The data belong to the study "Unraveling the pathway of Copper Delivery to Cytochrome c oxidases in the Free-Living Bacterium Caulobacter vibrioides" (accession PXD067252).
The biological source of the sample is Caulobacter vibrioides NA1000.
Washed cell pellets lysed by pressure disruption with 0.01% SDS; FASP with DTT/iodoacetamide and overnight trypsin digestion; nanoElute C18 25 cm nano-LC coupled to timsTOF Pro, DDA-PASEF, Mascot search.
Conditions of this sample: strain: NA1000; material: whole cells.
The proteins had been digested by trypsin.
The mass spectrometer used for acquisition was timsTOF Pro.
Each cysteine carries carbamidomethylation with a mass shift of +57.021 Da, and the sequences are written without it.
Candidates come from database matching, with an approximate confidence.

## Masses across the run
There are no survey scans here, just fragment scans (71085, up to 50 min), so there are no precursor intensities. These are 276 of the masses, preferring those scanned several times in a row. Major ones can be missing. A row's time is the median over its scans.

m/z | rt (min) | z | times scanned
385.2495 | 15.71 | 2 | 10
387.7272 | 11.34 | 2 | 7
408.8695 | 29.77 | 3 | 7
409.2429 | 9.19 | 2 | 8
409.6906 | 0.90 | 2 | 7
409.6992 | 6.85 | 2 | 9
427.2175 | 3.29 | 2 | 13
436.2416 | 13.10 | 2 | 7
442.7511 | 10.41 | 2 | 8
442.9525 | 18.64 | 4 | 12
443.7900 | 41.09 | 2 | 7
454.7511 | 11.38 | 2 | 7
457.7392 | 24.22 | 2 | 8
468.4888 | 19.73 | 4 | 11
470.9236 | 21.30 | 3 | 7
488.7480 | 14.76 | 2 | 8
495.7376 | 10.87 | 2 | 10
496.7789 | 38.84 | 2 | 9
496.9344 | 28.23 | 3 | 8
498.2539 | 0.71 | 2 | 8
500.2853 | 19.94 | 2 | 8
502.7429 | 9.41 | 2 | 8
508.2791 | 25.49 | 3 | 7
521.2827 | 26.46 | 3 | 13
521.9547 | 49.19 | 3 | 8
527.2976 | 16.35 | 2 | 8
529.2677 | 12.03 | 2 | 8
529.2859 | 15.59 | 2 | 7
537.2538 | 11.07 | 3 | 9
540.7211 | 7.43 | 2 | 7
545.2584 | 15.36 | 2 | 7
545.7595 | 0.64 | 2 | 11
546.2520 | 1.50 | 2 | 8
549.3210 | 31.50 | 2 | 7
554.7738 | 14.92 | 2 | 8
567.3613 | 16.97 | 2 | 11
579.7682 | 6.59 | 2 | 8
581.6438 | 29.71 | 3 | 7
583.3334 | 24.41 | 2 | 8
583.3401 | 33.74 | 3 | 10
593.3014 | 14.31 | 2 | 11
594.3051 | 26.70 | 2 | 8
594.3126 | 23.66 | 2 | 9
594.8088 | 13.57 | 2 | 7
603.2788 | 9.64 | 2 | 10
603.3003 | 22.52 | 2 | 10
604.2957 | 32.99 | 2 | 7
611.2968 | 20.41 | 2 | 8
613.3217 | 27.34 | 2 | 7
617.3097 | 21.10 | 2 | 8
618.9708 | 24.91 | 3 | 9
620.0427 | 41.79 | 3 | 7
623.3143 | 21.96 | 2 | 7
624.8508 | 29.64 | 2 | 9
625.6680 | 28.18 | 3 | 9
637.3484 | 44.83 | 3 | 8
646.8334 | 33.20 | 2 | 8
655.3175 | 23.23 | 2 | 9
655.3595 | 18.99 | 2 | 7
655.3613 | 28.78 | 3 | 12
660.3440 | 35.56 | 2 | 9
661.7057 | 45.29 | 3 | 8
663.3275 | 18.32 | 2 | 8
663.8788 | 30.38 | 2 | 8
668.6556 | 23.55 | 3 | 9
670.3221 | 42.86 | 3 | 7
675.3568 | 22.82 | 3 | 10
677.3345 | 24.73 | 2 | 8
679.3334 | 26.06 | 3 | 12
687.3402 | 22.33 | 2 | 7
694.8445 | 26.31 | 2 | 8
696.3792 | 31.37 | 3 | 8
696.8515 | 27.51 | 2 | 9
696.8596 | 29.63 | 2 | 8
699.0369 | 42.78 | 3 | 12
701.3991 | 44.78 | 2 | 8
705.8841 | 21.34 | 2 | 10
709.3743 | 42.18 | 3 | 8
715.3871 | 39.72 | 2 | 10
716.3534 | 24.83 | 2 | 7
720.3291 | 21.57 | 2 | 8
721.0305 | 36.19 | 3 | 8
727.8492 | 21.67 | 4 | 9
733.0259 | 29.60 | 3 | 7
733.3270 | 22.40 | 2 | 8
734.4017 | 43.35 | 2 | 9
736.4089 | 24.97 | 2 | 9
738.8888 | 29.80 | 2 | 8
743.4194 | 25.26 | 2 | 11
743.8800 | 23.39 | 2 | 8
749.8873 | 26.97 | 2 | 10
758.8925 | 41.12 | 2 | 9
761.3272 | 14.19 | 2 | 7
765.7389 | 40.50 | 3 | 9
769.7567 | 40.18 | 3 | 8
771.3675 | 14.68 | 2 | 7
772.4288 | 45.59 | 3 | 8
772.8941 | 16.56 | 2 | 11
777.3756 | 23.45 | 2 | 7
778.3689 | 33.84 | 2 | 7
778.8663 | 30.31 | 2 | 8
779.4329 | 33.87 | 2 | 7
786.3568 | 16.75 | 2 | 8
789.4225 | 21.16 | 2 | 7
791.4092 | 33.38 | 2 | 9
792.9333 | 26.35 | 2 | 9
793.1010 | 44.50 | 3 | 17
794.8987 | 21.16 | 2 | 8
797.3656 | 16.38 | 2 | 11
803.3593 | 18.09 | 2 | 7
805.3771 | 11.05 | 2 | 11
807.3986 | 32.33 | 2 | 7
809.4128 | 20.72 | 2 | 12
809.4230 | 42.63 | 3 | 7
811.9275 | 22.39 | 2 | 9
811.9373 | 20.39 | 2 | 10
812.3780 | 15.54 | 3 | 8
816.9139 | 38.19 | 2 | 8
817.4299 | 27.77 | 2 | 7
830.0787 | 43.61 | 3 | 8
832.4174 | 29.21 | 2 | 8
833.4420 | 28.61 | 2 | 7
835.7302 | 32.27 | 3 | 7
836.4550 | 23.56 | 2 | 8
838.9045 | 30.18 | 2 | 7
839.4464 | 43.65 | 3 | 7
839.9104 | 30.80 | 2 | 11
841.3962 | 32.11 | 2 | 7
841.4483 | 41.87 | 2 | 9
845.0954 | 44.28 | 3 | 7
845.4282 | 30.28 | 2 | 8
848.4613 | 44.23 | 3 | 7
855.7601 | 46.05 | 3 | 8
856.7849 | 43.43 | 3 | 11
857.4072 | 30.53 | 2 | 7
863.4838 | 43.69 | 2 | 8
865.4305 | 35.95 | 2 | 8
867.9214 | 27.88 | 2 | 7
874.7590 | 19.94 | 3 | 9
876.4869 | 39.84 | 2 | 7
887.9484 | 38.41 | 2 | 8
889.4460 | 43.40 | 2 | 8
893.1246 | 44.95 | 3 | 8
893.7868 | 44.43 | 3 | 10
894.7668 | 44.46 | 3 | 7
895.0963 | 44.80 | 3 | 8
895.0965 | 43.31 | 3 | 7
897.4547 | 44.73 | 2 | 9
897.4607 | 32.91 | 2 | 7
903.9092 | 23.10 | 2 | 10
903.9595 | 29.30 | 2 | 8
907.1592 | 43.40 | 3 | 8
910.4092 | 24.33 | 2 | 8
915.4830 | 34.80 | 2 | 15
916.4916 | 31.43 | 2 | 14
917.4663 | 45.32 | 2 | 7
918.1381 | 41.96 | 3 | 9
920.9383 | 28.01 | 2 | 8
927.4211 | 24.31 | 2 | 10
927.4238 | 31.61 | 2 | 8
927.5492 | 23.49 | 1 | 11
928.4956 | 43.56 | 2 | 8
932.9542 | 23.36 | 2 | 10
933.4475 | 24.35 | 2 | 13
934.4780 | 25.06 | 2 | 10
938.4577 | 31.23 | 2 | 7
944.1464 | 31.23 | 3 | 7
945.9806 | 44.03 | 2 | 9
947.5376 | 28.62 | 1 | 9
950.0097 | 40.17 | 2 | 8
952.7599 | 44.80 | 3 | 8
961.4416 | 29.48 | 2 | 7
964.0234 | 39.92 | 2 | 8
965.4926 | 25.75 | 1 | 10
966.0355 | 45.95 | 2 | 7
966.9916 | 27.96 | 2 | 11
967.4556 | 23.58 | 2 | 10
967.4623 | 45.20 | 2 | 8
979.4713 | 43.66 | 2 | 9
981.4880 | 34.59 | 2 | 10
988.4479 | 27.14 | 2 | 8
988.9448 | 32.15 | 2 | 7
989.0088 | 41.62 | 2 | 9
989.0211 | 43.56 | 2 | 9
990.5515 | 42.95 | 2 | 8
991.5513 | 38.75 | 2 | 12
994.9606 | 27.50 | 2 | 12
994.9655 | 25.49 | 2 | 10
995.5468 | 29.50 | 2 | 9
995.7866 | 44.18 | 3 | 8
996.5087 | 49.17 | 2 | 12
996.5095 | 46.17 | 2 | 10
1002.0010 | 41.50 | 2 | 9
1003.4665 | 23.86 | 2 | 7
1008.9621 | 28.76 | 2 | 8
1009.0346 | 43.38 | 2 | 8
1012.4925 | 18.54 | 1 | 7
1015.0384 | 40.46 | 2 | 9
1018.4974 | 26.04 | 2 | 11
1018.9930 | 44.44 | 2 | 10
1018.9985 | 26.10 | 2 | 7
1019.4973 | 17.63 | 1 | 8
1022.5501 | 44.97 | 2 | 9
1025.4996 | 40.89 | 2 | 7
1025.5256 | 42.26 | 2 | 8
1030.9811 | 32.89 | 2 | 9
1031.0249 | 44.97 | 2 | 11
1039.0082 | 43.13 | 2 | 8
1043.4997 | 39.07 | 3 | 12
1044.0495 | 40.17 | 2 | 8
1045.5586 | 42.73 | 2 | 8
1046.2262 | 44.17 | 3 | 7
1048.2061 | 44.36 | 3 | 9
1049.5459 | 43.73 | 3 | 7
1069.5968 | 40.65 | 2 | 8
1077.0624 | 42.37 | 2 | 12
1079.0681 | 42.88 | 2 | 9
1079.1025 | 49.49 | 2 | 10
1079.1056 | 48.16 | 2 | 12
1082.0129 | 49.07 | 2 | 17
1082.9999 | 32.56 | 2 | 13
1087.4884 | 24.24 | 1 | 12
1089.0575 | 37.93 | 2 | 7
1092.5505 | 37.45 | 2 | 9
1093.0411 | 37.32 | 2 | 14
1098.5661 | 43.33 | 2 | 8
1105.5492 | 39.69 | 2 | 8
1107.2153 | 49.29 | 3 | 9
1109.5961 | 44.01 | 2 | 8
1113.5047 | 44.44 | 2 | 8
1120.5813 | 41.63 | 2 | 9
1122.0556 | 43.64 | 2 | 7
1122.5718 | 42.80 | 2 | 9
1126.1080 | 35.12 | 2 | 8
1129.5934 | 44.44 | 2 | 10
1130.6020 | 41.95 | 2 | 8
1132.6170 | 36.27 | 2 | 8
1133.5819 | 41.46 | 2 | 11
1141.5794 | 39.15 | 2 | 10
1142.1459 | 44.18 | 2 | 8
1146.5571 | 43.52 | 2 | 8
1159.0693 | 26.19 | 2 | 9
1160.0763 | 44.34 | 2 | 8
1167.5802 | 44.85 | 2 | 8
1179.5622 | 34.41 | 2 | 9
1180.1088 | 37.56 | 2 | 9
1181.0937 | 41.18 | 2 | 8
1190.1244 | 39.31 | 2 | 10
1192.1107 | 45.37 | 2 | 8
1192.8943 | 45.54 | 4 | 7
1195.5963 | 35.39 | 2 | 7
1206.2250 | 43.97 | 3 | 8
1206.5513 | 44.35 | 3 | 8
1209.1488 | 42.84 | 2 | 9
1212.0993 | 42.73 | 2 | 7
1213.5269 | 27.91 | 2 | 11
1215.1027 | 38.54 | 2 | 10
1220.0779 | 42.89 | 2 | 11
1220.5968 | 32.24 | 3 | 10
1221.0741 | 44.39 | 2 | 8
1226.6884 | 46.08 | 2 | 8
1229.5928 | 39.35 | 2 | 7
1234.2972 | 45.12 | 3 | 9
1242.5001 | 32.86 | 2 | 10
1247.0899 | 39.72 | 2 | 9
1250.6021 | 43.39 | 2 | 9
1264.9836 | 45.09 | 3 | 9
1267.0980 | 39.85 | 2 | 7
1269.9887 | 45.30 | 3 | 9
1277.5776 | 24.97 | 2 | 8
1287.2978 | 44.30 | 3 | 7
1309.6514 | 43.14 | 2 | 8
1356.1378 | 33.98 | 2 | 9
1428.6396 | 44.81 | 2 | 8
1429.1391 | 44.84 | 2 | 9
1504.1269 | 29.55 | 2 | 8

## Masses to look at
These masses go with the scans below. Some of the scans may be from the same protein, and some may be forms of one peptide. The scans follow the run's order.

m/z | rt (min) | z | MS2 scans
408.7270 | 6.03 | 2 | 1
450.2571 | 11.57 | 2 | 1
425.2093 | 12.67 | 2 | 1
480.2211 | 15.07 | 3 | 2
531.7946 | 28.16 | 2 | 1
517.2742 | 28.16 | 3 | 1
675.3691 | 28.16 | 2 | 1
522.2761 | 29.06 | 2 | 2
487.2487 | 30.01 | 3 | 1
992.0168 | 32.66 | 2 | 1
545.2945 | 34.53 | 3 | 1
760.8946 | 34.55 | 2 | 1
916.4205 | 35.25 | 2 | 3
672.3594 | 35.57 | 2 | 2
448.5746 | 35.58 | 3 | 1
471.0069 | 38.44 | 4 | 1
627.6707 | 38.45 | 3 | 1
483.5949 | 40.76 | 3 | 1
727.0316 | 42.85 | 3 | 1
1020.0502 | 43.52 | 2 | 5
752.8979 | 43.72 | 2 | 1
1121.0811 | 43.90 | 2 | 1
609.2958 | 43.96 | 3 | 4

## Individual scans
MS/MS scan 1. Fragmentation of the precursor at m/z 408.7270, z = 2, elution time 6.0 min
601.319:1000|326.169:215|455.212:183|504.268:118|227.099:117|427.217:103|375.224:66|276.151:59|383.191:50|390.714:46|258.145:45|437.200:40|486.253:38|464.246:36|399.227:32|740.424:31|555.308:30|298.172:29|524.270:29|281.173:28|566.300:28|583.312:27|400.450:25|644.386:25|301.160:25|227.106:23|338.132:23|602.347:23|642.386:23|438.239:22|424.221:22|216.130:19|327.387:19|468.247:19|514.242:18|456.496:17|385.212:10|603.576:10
Peptide call: SKPEVEK
Est. probability: 95%
Identified fragments: 216.130 b(2); 258.145 y(2)-H2O; 276.151 y(2); 301.160 y(5)²⁺; 326.169 internal PEV; 375.224 y(3); 424.221 b(4)-H2O; 455.212 internal PEVE; 486.253 y(4)-H2O; 504.268 y(4); 524.270 b(5)-NH3; 583.312 y(5)-H2O; 601.319 y(5)

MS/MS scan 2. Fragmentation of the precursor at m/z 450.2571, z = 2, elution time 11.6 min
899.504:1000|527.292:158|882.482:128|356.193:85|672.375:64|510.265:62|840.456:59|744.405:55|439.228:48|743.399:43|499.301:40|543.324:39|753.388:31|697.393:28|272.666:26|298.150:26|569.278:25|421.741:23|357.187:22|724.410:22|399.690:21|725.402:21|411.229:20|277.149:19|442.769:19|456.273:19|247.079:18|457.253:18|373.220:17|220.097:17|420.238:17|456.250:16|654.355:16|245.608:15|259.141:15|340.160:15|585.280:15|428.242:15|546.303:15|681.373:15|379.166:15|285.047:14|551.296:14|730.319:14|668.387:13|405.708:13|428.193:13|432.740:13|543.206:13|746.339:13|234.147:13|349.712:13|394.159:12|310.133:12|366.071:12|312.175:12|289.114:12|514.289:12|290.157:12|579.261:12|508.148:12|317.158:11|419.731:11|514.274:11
Peptide call: RAEVAPTR
Est. probability: 99%
Identified fragments: 259.141 y(2)-NH3; 340.160 b(3)-NH3; 356.193 y(3)-NH3; 357.187 b(3); 373.220 y(3); 439.228 b(4)-NH3; 456.250 b(4); 499.301 a(5); 510.265 b(5)-NH3; 527.292 b(5); 543.324 y(5); 654.355 y(6)-H2O; 672.375 y(6); 725.402 b(7); 743.399 y(7); 899.504 prec

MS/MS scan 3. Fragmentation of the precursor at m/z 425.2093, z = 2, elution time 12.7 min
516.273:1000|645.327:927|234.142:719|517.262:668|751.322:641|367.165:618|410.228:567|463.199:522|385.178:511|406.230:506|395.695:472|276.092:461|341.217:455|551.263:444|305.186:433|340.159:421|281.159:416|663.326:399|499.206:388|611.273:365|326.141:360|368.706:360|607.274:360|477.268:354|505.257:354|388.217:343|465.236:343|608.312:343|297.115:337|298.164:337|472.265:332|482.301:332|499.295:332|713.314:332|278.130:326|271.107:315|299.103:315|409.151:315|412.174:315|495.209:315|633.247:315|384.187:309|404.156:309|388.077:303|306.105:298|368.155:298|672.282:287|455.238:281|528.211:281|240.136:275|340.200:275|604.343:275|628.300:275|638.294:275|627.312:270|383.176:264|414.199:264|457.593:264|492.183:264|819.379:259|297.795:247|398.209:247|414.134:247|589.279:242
Peptide call: WEQTASK
Est. probability: 95%
Identified fragments: 234.142 y(2); 305.186 y(3); 388.217 y(4)-H2O; 406.230 y(4); 516.273 y(5)-H2O; 517.262 y(5)-NH3; 528.211 b(4)-NH3; 645.327 y(6)-H2O; 663.326 y(6)

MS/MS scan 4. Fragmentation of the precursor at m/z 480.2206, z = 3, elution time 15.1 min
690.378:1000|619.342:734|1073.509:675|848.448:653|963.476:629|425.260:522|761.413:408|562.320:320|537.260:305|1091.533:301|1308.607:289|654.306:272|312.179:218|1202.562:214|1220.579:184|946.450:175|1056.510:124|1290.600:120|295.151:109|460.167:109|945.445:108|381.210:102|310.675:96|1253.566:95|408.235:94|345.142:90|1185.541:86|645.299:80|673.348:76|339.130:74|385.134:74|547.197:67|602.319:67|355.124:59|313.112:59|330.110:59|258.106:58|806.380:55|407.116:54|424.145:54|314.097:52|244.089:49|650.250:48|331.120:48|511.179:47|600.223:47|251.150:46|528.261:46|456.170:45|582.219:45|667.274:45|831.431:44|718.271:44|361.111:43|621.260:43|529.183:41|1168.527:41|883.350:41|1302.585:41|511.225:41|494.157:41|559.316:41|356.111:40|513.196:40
Peptide call: MSEQDSAAGHLHR
Est. probability: 99%
Identified fragments: 251.150 internal HL; 295.151 y(2)-NH3; 312.179 y(2); 330.110 b(3)-H2O; 345.142 internal SEQ; 381.210 y(7)²⁺; 408.235 y(3)-NH3; 425.260 y(3); 460.167 internal SEQD; 537.260 y(10)-H2O²⁺; 562.320 y(4); 602.319 y(5)-NH3; 619.342 y(5); 645.299 y(12)-H2O²⁺; 654.306 y(12)²⁺; 673.348 y(6)-NH3; 690.378 y(6); 761.413 y(7); 848.448 y(8); 946.450 y(9)-NH3; 963.476 y(9); 1091.533 y(10); 1202.562 y(11)-H2O; 1220.579 y(11)

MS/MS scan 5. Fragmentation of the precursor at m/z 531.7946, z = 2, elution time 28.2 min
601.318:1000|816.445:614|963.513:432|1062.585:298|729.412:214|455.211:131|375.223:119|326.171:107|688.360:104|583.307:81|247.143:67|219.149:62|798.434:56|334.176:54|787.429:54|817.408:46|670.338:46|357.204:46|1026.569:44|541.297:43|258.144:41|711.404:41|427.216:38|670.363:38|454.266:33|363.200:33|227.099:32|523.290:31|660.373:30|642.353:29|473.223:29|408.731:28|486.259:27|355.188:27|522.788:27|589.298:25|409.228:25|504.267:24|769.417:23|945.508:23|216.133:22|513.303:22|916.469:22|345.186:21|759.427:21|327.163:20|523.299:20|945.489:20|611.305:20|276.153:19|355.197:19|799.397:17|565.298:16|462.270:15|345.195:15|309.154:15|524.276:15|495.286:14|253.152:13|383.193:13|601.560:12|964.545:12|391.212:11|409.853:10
Relative to scan 1, the neutral mass is about 246.14 Da heavier. Shared peaks include that scan's y(2), y(3), y(4) and y(5). Shifted by that mass: scan 1's b(2) to 462.270 (b(4) here).
Peptide call: VFSKPEVEK
Est. probability: 99%
Identified fragments: 216.133 internal SK; 219.149 a(2); 247.143 b(2); 258.144 y(2)-H2O; 276.153 y(2); 326.171 internal PEV; 334.176 b(3); 355.197 internal KPE; 363.200 internal FSK; 375.223 y(3); 408.731 y(7)²⁺; 454.266 internal KPEV; 455.211 internal PEVE; 462.270 b(4); 486.259 y(4)-H2O; 504.267 y(4); 522.788 prec-H2O²⁺; 523.290 prec-H2O²⁺ iso1; 583.307 y(5)-H2O; 601.318 y(5); 660.373 a(6); 670.363 b(6)-H2O; 688.360 b(6); 711.404 y(6)-H2O; 729.412 y(6); 769.417 b(7)-H2O; 787.429 b(7); 798.434 y(7)-H2O; 816.445 y(7); 916.469 b(8); 945.508 y(8)-H2O; 963.513 y(8); 1062.585 prec

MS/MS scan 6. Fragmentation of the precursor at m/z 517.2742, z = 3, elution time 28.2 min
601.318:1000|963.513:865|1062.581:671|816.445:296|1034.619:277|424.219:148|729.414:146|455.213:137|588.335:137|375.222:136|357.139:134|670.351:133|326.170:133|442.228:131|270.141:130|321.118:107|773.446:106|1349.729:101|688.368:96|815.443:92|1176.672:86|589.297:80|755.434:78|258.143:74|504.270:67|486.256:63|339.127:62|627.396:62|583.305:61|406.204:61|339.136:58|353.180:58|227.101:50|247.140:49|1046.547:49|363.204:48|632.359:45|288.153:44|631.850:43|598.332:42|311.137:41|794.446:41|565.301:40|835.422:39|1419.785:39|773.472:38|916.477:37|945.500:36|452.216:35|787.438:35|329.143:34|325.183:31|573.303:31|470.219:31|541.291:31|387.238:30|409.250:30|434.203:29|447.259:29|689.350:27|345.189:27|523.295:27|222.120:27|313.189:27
Compared with scan 5, the neutral mass is about 487.23 Da heavier. Shared peaks include that scan's y(3), y(4), y(5), y(6), y(7) and y(8).
Peptide call: EASSIVFSKPEVEK
Est. probability: 99%
Identified fragments: 227.101 internal PE; 258.143 y(2)-H2O; 288.153 internal SSI; 326.170 internal PEV; 345.189 internal FSK-H2O; 357.139 b(4)-H2O; 363.204 internal FSK; 375.222 y(3); 442.228 internal SKPE; 447.259 internal SIVF; 455.213 internal PEVE; 470.219 b(5)-H2O; 486.256 y(4)-H2O; 504.270 y(4); 583.305 y(5)-H2O; 588.335 y(10)²⁺; 601.318 y(5); 631.850 y(11)²⁺; 729.414 y(6); 816.445 y(7); 945.500 y(8)-H2O; 963.513 y(8); 1046.547 b(10); 1062.581 y(9); 1349.729 y(12)

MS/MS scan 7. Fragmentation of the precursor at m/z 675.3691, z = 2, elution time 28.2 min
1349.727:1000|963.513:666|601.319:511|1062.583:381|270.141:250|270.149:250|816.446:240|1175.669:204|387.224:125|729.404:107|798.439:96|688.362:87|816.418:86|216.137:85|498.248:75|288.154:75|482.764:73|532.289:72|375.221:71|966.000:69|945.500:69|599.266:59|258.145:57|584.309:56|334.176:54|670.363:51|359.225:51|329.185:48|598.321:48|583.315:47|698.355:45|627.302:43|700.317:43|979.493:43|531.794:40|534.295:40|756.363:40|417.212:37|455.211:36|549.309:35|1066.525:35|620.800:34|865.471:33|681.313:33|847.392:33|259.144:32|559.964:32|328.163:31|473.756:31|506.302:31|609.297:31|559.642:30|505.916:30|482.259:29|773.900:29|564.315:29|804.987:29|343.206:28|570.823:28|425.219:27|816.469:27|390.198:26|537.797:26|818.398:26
Relative to scan 6, the neutral mass is about 200.08 Da lighter. The peaks in common include scan 6's y(3), y(5), y(6), y(7), y(8) and y(9).
Peptide call: SSIVFSKPEVEK
Est. probability: 99%
Identified fragments: 258.145 y(2)-H2O; 270.141 b(3)-H2O; 288.154 b(3); 334.176 internal VFS; 375.221 y(3); 387.224 b(4); 455.211 internal PEVE; 473.756 y(8)-NH3²⁺; 482.259 y(8)²⁺; 531.794 y(9)²⁺; 534.295 b(5); 537.797 b(10)²⁺; 583.315 y(5)-H2O; 601.319 y(5); 729.404 y(6); 798.439 y(7)-H2O; 816.446 y(7); 945.500 y(8)-H2O; 963.513 y(8); 1062.583 y(9); 1175.669 y(10); 1349.727 prec

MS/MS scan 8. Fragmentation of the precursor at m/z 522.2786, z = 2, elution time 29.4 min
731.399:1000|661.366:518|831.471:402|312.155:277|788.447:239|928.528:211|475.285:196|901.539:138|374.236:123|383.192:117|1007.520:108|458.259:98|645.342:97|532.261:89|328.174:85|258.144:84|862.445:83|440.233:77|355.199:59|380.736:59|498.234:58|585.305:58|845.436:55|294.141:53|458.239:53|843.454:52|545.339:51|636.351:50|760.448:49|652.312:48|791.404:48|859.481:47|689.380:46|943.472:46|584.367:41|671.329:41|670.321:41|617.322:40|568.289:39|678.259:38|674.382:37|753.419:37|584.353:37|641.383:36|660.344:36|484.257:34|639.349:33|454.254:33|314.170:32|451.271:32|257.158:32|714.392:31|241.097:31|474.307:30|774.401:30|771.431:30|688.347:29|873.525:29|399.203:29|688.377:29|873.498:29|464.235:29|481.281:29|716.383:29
Peptide call: DPVAWTVQK
Est. probability: 99%
Identified fragments: 257.158 y(2)-H2O; 258.144 y(2)-NH3; 294.141 b(3)-H2O; 312.155 b(3); 355.199 a(4); 374.236 y(3); 383.192 b(4); 458.239 internal VAWT; 458.259 y(4)-NH3; 475.285 y(4); 652.312 b(6)-H2O; 661.366 y(5); 670.321 b(6); 714.392 y(6)-H2O; 831.471 y(7); 928.528 y(8)

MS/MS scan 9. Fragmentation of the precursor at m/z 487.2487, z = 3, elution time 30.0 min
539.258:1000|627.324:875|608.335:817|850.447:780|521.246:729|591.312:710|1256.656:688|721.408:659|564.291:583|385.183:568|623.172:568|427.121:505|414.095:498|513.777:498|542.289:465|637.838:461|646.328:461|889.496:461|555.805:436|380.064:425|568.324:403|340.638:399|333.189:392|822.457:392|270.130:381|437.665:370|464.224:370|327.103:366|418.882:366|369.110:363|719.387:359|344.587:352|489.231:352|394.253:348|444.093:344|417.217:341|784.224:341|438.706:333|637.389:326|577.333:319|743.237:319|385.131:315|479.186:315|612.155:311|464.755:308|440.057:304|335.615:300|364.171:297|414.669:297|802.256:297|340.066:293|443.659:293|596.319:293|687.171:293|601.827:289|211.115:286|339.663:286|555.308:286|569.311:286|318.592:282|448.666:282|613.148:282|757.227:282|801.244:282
Peptide call: WPRPALEAPGHTGA
Est. probability: 90%
Identified fragments: 270.130 y(6)²⁺; 385.183 y(4); 417.217 b(7)-NH3²⁺; 521.246 y(6)-H2O; 539.258 y(6); 591.312 b(5)-NH3; 608.335 b(5); 721.408 b(6); 822.457 a(7); 850.447 b(7); 1256.656 y(13)-NH3

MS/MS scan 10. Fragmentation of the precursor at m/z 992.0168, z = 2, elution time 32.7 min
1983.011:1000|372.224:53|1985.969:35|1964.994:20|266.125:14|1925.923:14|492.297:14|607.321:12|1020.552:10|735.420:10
Peptide call: HQILDKDAVFQNMAPGAK
Est. probability: 90%
Identified fragments: 266.125 b(2); 372.224 y(4); 492.297 b(4); 607.321 b(5); 735.420 b(6); 1020.552 b(9); 1983.011 prec

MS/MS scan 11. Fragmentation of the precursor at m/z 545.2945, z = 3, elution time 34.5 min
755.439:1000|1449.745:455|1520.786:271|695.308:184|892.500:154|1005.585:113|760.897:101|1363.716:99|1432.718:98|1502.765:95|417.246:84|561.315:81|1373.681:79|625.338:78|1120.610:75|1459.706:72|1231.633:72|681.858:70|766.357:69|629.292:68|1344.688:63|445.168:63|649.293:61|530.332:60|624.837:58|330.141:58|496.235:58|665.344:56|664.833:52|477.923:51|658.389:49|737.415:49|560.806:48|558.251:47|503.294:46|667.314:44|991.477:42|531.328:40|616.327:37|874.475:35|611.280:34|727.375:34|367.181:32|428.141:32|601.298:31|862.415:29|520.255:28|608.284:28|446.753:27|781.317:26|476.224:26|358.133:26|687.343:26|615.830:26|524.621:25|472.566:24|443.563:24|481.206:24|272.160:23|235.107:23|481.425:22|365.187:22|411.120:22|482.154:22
Peptide call: LASNQDLHPQILER
Est. probability: 99%
Identified fragments: 272.160 b(3); 330.141 internal SNQ; 358.133 internal NQD; 417.246 y(3); 445.168 internal SNQD; 446.753 y(7)²⁺; 503.294 y(8)²⁺; 530.332 y(4); 560.806 y(9)²⁺; 601.298 a(6); 611.280 b(6)-H2O; 615.830 y(10)-H2O²⁺; 616.327 y(10)-NH3²⁺; 624.837 y(10)²⁺; 625.338 y(10)²⁺ iso1; 629.292 b(6); 658.389 y(5); 681.858 y(11)²⁺; 755.439 y(6); 760.897 y(13)²⁺; 862.415 b(8)-NH3; 892.500 y(7); 1005.585 y(8); 1120.610 y(9); 1231.633 y(10)-NH3; 1344.688 y(11)-H2O; 1432.718 y(12)-NH3; 1449.745 y(12); 1502.765 y(13)-H2O; 1520.786 y(13)

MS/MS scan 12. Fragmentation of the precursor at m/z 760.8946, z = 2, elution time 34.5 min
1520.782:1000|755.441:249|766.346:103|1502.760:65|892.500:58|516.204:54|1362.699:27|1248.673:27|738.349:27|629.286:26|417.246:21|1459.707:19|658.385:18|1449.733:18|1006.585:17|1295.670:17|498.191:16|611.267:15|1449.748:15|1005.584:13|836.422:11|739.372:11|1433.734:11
Against scan 11, the neutral mass is about 113.09 Da lighter. Recurring here: scan 11's y(3), y(5), y(6), y(7), y(8) and y(12). Moved by the same mass: scan 11's b(6) to 516.204 (b(5) here).
Peptide call: ASNQDLHPQILER
Est. probability: 99%
Identified fragments: 417.246 y(3); 498.191 b(5)-H2O; 516.204 b(5); 629.286 b(6); 658.385 y(5); 738.349 a(7); 755.441 y(6); 766.346 b(7); 892.500 y(7); 1005.584 y(8); 1248.673 y(10); 1362.699 y(11); 1449.748 y(12); 1520.782 prec

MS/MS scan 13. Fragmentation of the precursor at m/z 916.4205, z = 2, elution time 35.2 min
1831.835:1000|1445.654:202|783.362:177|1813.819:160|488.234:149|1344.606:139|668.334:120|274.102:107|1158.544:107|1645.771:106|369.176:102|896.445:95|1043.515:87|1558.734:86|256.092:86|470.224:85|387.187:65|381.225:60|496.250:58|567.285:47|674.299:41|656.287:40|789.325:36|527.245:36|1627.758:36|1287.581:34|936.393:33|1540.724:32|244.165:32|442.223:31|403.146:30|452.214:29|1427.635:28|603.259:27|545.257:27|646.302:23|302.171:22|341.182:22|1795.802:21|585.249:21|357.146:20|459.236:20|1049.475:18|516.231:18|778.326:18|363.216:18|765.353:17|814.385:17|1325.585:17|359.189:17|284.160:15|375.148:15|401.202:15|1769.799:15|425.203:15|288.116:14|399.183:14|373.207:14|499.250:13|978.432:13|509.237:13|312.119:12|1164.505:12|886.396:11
Peptide call: DASLTGEDFLDTADHPK
Est. probability: 99%
Identified fragments: 244.165 y(2); 256.092 b(3)-H2O; 274.102 b(3); 284.160 internal SLT-H2O; 302.171 internal SLT; 359.189 a(4); 363.216 y(3)-H2O; 369.176 b(4)-H2O; 373.207 internal ASLT; 381.225 y(3); 387.187 b(4); 401.202 internal LTGE; 403.146 internal TGED; 470.224 b(5)-H2O; 488.234 b(5); 496.250 y(4); 527.245 b(6)-H2O; 545.257 b(6); 567.285 y(5); 646.302 a(7); 656.287 b(7)-H2O; 668.334 y(6); 674.299 b(7); 765.353 y(7)-H2O; 783.362 y(7); 789.325 b(8); 814.385 y(15)-H2O²⁺; 896.445 y(8); 936.393 b(9); 1043.515 y(9); 1049.475 b(10); 1158.544 y(10); 1164.505 b(11); 1287.581 y(11); 1344.606 y(12); 1427.635 y(13)-H2O; 1445.654 y(13); 1540.724 y(14)-H2O; 1558.734 y(14); 1627.758 y(15)-H2O; 1645.771 y(15); 1831.835 prec

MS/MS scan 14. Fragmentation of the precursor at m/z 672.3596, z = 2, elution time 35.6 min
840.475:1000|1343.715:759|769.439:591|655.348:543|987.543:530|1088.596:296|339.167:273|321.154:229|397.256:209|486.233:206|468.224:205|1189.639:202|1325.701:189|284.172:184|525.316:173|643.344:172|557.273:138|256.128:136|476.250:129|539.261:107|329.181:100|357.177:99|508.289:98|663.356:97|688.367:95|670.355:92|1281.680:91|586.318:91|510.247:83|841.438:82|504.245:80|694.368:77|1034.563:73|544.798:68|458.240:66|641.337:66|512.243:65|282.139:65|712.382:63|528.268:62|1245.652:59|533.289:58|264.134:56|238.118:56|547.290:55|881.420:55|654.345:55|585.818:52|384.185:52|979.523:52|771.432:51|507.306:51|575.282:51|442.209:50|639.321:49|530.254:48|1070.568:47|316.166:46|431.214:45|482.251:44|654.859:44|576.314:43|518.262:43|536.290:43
Peptide call: GPTTFALMQLHK
Est. probability: 99%
Identified fragments: 238.118 b(3)-H2O; 256.128 b(3); 284.172 y(2); 316.166 internal ALM; 329.181 a(4); 339.167 b(4)-H2O; 357.177 b(4); 397.256 y(3); 476.250 a(5); 486.233 b(5)-H2O; 504.245 b(5); 507.306 y(4)-H2O; 508.289 y(4)-NH3; 510.247 internal MQLH; 518.262 internal PTTFA; 525.316 y(4); 536.290 y(9)-NH3²⁺; 544.798 y(9)²⁺; 547.290 a(6); 557.273 b(6)-H2O; 575.282 b(6); 586.318 y(10)-H2O²⁺; 663.356 prec-H2O²⁺; 670.355 b(7)-H2O; 688.367 b(7); 769.439 y(6); 840.475 y(7); 987.543 y(8); 1088.596 y(9); 1189.639 y(10); 1343.715 prec

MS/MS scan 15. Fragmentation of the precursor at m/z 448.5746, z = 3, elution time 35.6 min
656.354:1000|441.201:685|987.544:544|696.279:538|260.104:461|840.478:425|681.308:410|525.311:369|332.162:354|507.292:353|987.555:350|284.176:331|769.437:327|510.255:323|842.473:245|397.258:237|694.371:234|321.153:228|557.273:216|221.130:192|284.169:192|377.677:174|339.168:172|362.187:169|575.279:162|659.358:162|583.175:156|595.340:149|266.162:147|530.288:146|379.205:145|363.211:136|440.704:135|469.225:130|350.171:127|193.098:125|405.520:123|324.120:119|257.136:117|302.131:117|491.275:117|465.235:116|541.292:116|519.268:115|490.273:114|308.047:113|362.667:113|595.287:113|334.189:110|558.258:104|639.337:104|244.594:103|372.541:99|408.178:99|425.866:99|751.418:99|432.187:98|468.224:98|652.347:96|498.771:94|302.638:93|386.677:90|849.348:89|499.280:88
Same neutral mass as scan 14, in a different charge state and at about the same time. The peaks in common include scan 14's b(6), y(2), y(3), y(4), y(6), y(7) and y(8).
Peptide call: GPTTFALMQLHK
Est. probability: 99%
Identified fragments: 266.162 y(2)-H2O; 284.169 y(2); 332.162 internal TTF-H2O; 339.168 b(4)-H2O; 350.171 internal TTF; 397.258 y(3); 525.311 y(4); 557.273 b(6)-H2O; 575.279 b(6); 639.337 y(5)-NH3; 656.354 y(5); 769.437 y(6); 840.478 y(7); 987.544 y(8)

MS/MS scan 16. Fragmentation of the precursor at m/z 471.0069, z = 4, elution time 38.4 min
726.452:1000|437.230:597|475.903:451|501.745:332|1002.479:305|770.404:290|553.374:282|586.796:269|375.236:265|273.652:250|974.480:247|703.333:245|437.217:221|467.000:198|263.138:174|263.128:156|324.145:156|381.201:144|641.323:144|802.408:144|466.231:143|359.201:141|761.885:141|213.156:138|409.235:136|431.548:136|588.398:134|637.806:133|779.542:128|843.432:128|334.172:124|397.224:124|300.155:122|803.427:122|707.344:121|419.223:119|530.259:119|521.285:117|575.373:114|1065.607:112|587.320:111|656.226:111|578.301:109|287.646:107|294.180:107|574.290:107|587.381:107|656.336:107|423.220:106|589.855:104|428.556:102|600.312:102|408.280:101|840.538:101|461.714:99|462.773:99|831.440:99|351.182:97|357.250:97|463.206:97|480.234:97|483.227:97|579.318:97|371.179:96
Peptide call: HLWHEIGEIGHNVLVK
Est. probability: 99%
Identified fragments: 287.646 b(4)²⁺; 300.155 internal EIG; 409.235 a(3); 419.223 b(3)-H2O; 437.217 internal HEIG; 437.230 b(3); 501.745 b(8)²⁺; 574.290 b(4); 586.796 b(10)²⁺; 589.855 y(11)²⁺; 703.333 b(5); 761.885 b(13)²⁺; 974.480 a(8); 1002.479 b(8); 1065.607 y(10)

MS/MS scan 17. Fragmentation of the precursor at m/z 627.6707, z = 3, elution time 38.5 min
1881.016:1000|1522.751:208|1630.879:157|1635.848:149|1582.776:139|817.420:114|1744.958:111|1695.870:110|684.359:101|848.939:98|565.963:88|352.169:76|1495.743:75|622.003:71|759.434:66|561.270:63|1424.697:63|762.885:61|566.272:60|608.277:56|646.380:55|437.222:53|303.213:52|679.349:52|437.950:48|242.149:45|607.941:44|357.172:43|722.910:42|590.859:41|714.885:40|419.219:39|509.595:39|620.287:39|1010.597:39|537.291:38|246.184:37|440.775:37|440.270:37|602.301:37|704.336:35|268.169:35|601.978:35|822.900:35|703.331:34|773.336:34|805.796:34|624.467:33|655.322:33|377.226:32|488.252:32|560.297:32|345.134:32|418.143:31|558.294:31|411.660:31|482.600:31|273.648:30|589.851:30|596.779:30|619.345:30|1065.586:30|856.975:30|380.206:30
The same neutral mass as scan 16, in a different charge state and at about the same time. The peaks in common include that scan's b(3), b(5), y(10) and y(11)²⁺.
Peptide call: HLWHEIGEIGHNVLVK
Est. probability: 90%
Identified fragments: 246.184 y(2); 352.169 b(5)²⁺; 419.219 b(3)-H2O; 437.222 b(3); 440.270 y(8)²⁺; 440.775 y(8)²⁺ iso1; 558.294 b(9)²⁺; 566.272 internal LWHE; 589.851 y(11)²⁺; 622.003 prec-NH3³⁺; 655.322 b(11)²⁺; 703.331 b(5); 722.910 y(13)²⁺; 1065.586 y(10); 1522.751 b(13); 1630.879 y(14); 1635.848 b(14); 1881.016 prec

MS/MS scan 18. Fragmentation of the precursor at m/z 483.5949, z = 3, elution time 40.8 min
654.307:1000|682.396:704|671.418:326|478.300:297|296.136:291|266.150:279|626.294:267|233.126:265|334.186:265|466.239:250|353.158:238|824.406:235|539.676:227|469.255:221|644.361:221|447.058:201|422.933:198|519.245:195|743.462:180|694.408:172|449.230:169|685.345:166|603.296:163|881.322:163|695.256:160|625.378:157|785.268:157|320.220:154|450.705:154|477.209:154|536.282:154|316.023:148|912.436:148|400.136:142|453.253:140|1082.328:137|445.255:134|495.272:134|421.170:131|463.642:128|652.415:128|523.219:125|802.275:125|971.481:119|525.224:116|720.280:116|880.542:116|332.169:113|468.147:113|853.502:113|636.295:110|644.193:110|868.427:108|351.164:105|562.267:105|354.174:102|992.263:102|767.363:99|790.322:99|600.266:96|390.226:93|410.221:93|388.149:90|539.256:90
Peptide call: TGHIGMGLGFFIAK
Est. probability: 90%
Identified fragments: 296.136 b(3); 466.239 b(5); 478.300 y(4); 625.378 y(5); 636.295 b(7)-H2O; 654.307 b(7); 682.396 y(6); 824.406 b(9); 971.481 b(10)

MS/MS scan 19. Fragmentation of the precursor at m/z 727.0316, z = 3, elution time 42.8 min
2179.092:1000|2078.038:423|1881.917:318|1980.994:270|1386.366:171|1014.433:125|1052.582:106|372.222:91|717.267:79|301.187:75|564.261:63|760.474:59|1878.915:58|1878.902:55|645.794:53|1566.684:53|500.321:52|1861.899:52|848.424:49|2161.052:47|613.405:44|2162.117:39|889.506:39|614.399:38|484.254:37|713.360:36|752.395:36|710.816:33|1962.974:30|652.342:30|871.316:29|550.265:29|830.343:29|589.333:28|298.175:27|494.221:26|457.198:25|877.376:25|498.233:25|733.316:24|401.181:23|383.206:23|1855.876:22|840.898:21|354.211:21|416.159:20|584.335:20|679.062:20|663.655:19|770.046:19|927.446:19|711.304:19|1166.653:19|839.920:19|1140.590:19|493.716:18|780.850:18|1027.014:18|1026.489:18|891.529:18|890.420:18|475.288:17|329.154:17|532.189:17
Peptide call: TPVWDYDHLYEFLKAPGK
Est. probability: 99%
Identified fragments: 298.175 b(3); 301.187 y(3); 354.211 y(4)-H2O; 372.222 y(4); 383.206 internal PVW; 401.181 internal VWD; 416.159 internal YDH; 484.254 b(4); 498.233 internal PVWD; 500.321 y(5); 564.261 b(9)²⁺; 613.405 y(6); 645.794 b(10)²⁺; 760.474 y(7); 839.920 y(14)-NH3²⁺; 848.424 y(14)²⁺; 877.376 b(7); 889.506 y(8); 1014.433 b(8); 1052.582 y(9); 1566.684 b(12); 1861.899 b(15)-NH3; 1878.902 b(15); 1881.917 y(15); 1962.974 y(16)-H2O; 1980.994 y(16); 2078.038 y(17); 2179.092 prec

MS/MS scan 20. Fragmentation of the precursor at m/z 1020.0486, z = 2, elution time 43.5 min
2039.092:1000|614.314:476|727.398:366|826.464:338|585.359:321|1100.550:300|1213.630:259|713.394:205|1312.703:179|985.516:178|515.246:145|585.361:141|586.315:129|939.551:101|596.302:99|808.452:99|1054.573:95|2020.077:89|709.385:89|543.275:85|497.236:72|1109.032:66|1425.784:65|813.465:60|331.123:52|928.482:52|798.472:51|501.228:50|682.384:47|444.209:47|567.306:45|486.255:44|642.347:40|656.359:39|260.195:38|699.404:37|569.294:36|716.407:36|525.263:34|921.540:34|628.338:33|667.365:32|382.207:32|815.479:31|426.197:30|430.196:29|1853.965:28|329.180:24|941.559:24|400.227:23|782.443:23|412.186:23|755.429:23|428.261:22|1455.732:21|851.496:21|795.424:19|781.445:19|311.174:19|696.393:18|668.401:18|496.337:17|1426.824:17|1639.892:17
Peptide call: ALGSADVLVLDGDVEPEVLK
Est. probability: 99%
Identified fragments: 260.195 y(2); 311.174 b(4)-H2O; 329.180 b(4); 331.123 internal GSAD; 382.207 b(5)-H2O; 400.227 b(5); 497.236 b(6)-H2O; 515.246 b(6); 585.361 y(5); 586.315 a(7); 596.302 b(7)-H2O; 614.314 b(7); 696.393 y(6)-H2O; 699.404 a(8); 709.385 b(8)-H2O; 713.394 y(13)²⁺; 727.398 b(8); 798.472 a(9); 808.452 b(9)-H2O; 813.465 y(7); 826.464 b(9); 921.540 b(10)-H2O; 928.482 y(8); 939.551 b(10); 985.516 y(9); 1054.573 b(11); 1100.550 y(10); 1213.630 y(11); 1312.703 y(12); 1425.784 y(13); 1639.892 y(15); 2039.092 prec

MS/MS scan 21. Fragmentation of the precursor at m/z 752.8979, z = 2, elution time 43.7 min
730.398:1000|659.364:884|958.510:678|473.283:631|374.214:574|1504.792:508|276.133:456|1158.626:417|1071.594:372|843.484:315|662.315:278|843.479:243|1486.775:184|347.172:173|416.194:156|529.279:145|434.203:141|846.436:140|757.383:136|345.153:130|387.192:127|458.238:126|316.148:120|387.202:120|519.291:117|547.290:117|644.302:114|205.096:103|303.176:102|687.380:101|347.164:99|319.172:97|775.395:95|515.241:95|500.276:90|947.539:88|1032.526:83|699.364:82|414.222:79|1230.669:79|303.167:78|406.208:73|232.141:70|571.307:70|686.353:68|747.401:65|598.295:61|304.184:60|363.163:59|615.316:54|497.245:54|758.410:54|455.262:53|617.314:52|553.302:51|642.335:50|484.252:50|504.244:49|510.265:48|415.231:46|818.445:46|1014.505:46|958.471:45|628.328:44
Peptide call: FGAASLDLAWVAAGR
Est. probability: 99%
Identified fragments: 205.096 b(2); 232.141 y(2); 276.133 b(3); 303.176 y(3); 316.148 internal SLD; 347.172 b(4); 374.214 y(4); 406.208 a(5); 416.194 b(5)-H2O; 434.203 b(5); 473.283 y(5); 519.291 a(6); 529.279 b(6)-H2O; 547.290 b(6); 571.307 y(11)-NH3²⁺; 642.335 y(6)-NH3; 644.302 b(7)-H2O; 659.364 y(6); 662.315 b(7); 730.398 y(7); 747.401 a(8); 757.383 b(8)-H2O; 775.395 b(8); 818.445 a(9); 843.484 y(8); 846.436 b(9); 958.510 y(9); 1014.505 b(10)-H2O; 1032.526 b(10); 1071.594 y(10); 1158.626 y(11); 1504.792 prec

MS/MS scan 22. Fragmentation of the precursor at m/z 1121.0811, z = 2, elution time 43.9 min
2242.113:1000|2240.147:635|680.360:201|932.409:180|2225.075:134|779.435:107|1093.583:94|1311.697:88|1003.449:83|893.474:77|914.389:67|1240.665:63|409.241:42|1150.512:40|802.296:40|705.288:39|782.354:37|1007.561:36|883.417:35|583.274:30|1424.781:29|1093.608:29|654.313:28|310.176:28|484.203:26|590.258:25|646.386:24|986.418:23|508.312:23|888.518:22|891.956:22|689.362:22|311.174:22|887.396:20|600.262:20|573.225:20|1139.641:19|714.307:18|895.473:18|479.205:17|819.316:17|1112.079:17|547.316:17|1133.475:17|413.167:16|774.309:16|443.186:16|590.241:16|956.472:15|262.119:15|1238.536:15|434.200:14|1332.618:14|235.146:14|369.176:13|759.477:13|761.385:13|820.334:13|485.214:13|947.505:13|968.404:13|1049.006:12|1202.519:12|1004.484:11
Peptide call: not identified
A peptide near this m/z would explain some peaks: AFNEQDNIAFSINVGDVVYK, charge 2, m/z 1122.05; its peaks: 310.176 y(2); 409.241 y(3); 508.312 y(4); 590.258 b(5); 680.360 y(6); 705.288 b(6); 779.435 y(7); 893.474 y(8); 932.409 b(8); 1003.449 b(9); 1093.583 y(10); 1150.512 b(10); 1240.665 y(11); 1311.697 y(12); 1424.781 y(13)

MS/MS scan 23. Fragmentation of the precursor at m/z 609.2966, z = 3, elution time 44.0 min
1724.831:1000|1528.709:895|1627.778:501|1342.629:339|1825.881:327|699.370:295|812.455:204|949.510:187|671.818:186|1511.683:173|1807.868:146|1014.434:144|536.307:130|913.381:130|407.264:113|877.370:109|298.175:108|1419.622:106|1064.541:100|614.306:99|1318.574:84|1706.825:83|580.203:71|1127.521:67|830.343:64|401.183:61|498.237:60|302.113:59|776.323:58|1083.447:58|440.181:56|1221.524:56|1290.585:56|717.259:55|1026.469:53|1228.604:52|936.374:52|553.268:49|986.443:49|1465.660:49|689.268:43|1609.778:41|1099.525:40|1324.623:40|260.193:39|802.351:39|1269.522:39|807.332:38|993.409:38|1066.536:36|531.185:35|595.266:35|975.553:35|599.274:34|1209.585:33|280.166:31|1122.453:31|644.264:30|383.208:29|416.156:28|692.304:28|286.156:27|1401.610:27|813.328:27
Against scan 19, the neutral mass is about 353.21 Da lighter. The peaks in common include scan 19's b(3), b(7) and b(8). Shifted by that mass, divided by the ion's charge: that scan's y(6) to 260.193 (y(2) here), y(7) to 407.264 (y(3) here), y(8) to 536.307 (y(4) here), y(9) to 699.370 (y(5) here), y(14)²⁺ to 671.818 (y(10)²⁺ here).
Peptide call: TPVWDYDHLYEFLK
Est. probability: 99%
Identified fragments: 260.193 y(2); 280.166 b(3)-H2O; 286.156 internal VW; 298.175 b(3); 302.113 internal WD; 383.208 internal PVW; 401.183 internal VWD; 407.264 y(3); 416.156 internal YDH; 440.181 internal YEF; 498.237 internal PVWD; 531.185 internal DYDH; 536.307 y(4); 553.268 internal LYEF; 580.203 internal WDYD; 614.306 y(9)²⁺; 671.818 y(10)²⁺; 699.370 y(5); 776.323 internal PVWDYD; 812.455 y(6); 877.370 b(7); 949.510 y(7); 1014.434 b(8); 1064.541 y(8); 1099.525 a(9); 1127.521 b(9); 1209.585 y(9)-H2O; 1290.585 b(10); 1324.623 y(10)-H2O; 1342.629 y(10); 1401.610 b(11)-H2O; 1419.622 b(11); 1511.683 y(11)-NH3; 1528.709 y(11); 1609.778 y(12)-H2O; 1627.778 y(12); 1706.825 y(13)-H2O; 1724.831 y(13); 1825.881 prec

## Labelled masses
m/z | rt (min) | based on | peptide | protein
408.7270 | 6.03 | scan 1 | SKPEVEK | Cytochrome c2 (A0A0H3CC26)
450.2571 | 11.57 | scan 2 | RAEVAPTR | ctaG
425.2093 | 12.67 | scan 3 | WEQTASK | YceI/cytochrome b561 periplasmic protein (A0A0H3CF39)
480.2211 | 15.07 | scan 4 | MSEQDSAAGHLHR | Membrane spanning protein (A0A0H3C4R7)
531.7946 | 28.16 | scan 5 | VFSKPEVEK | Cytochrome c2 (A0A0H3CC26)
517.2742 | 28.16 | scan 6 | EASSIVFSKPEVEK | Cytochrome c2 (A0A0H3CC26)
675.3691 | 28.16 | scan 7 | SSIVFSKPEVEK | Cytochrome c2 (A0A0H3CC26)
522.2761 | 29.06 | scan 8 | DPVAWTVQK | YceI/cytochrome b561 periplasmic protein (A0A0H3CF39)
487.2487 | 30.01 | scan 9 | WPRPALEAPGHTGA | histidine kinase (A0A0H3C350)
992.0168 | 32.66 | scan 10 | HQILDKDAVFQNMAPGAK | YceI/cytochrome b561 periplasmic protein (A0A0H3CF39)
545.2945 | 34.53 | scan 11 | LASNQDLHPQILER | suhB
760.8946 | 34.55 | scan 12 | ASNQDLHPQILER | suhB
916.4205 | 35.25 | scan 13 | DASLTGEDFLDTADHPK | YceI/cytochrome b561 periplasmic protein (A0A0H3CF39)
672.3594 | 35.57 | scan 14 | GPTTFALMQLHK | YceI/cytochrome b561 periplasmic protein (A0A0H3CF39)
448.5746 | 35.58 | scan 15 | GPTTFALMQLHK | YceI/cytochrome b561 periplasmic protein (A0A0H3CF39)
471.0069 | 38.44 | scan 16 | HLWHEIGEIGHNVLVK | YceI/cytochrome b561 periplasmic protein (A0A0H3CF39)
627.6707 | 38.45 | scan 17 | HLWHEIGEIGHNVLVK | YceI/cytochrome b561 periplasmic protein (A0A0H3CF39)
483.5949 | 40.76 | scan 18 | TGHIGMGLGFFIAK | histidine kinase (A0A0H3C350)
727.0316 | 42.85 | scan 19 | TPVWDYDHLYEFLKAPGK | Cytochrome c2 (A0A0H3CC26)
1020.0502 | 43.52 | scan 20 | ALGSADVLVLDGDVEPEVLK | precorrin-2 dehydrogenase (A0A0H3C2J6)
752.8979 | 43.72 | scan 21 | FGAASLDLAWVAAGR | suhB
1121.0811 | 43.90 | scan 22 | unknown | -
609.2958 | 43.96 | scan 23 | TPVWDYDHLYEFLK | Cytochrome c2 (A0A0H3CC26)

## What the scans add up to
- Scans 1, 5, 6, 7, 19 and 23: 6 peptides of Cytochrome c2 (CCNA_03030, A0A0H3CC26). These scans cover residues 25-38 and 126-143 of its 228 residues.
- Scans 3, 8, 10, 13, 14, 15, 16 and 17: 6 peptides of YceI/cytochrome b561 periplasmic protein (CCNA_03502, A0A0H3CF39). These scans cover residues 39-50, 82-88, 141-156, 172-189, 263-271 and 326-342 of its 427 residues.
- Scans 9 and 18: 2 peptides of histidine kinase (CCNA_00248, A0A0H3C350). These scans cover residues 414-427 and 453-466 of its 466 residues.
- Scans 11, 12 and 21: 3 peptides of Inositol-1-monophosphatase (suhB, Q9A3D5). These scans cover residues 180-194 and 239-252 of its 256 residues.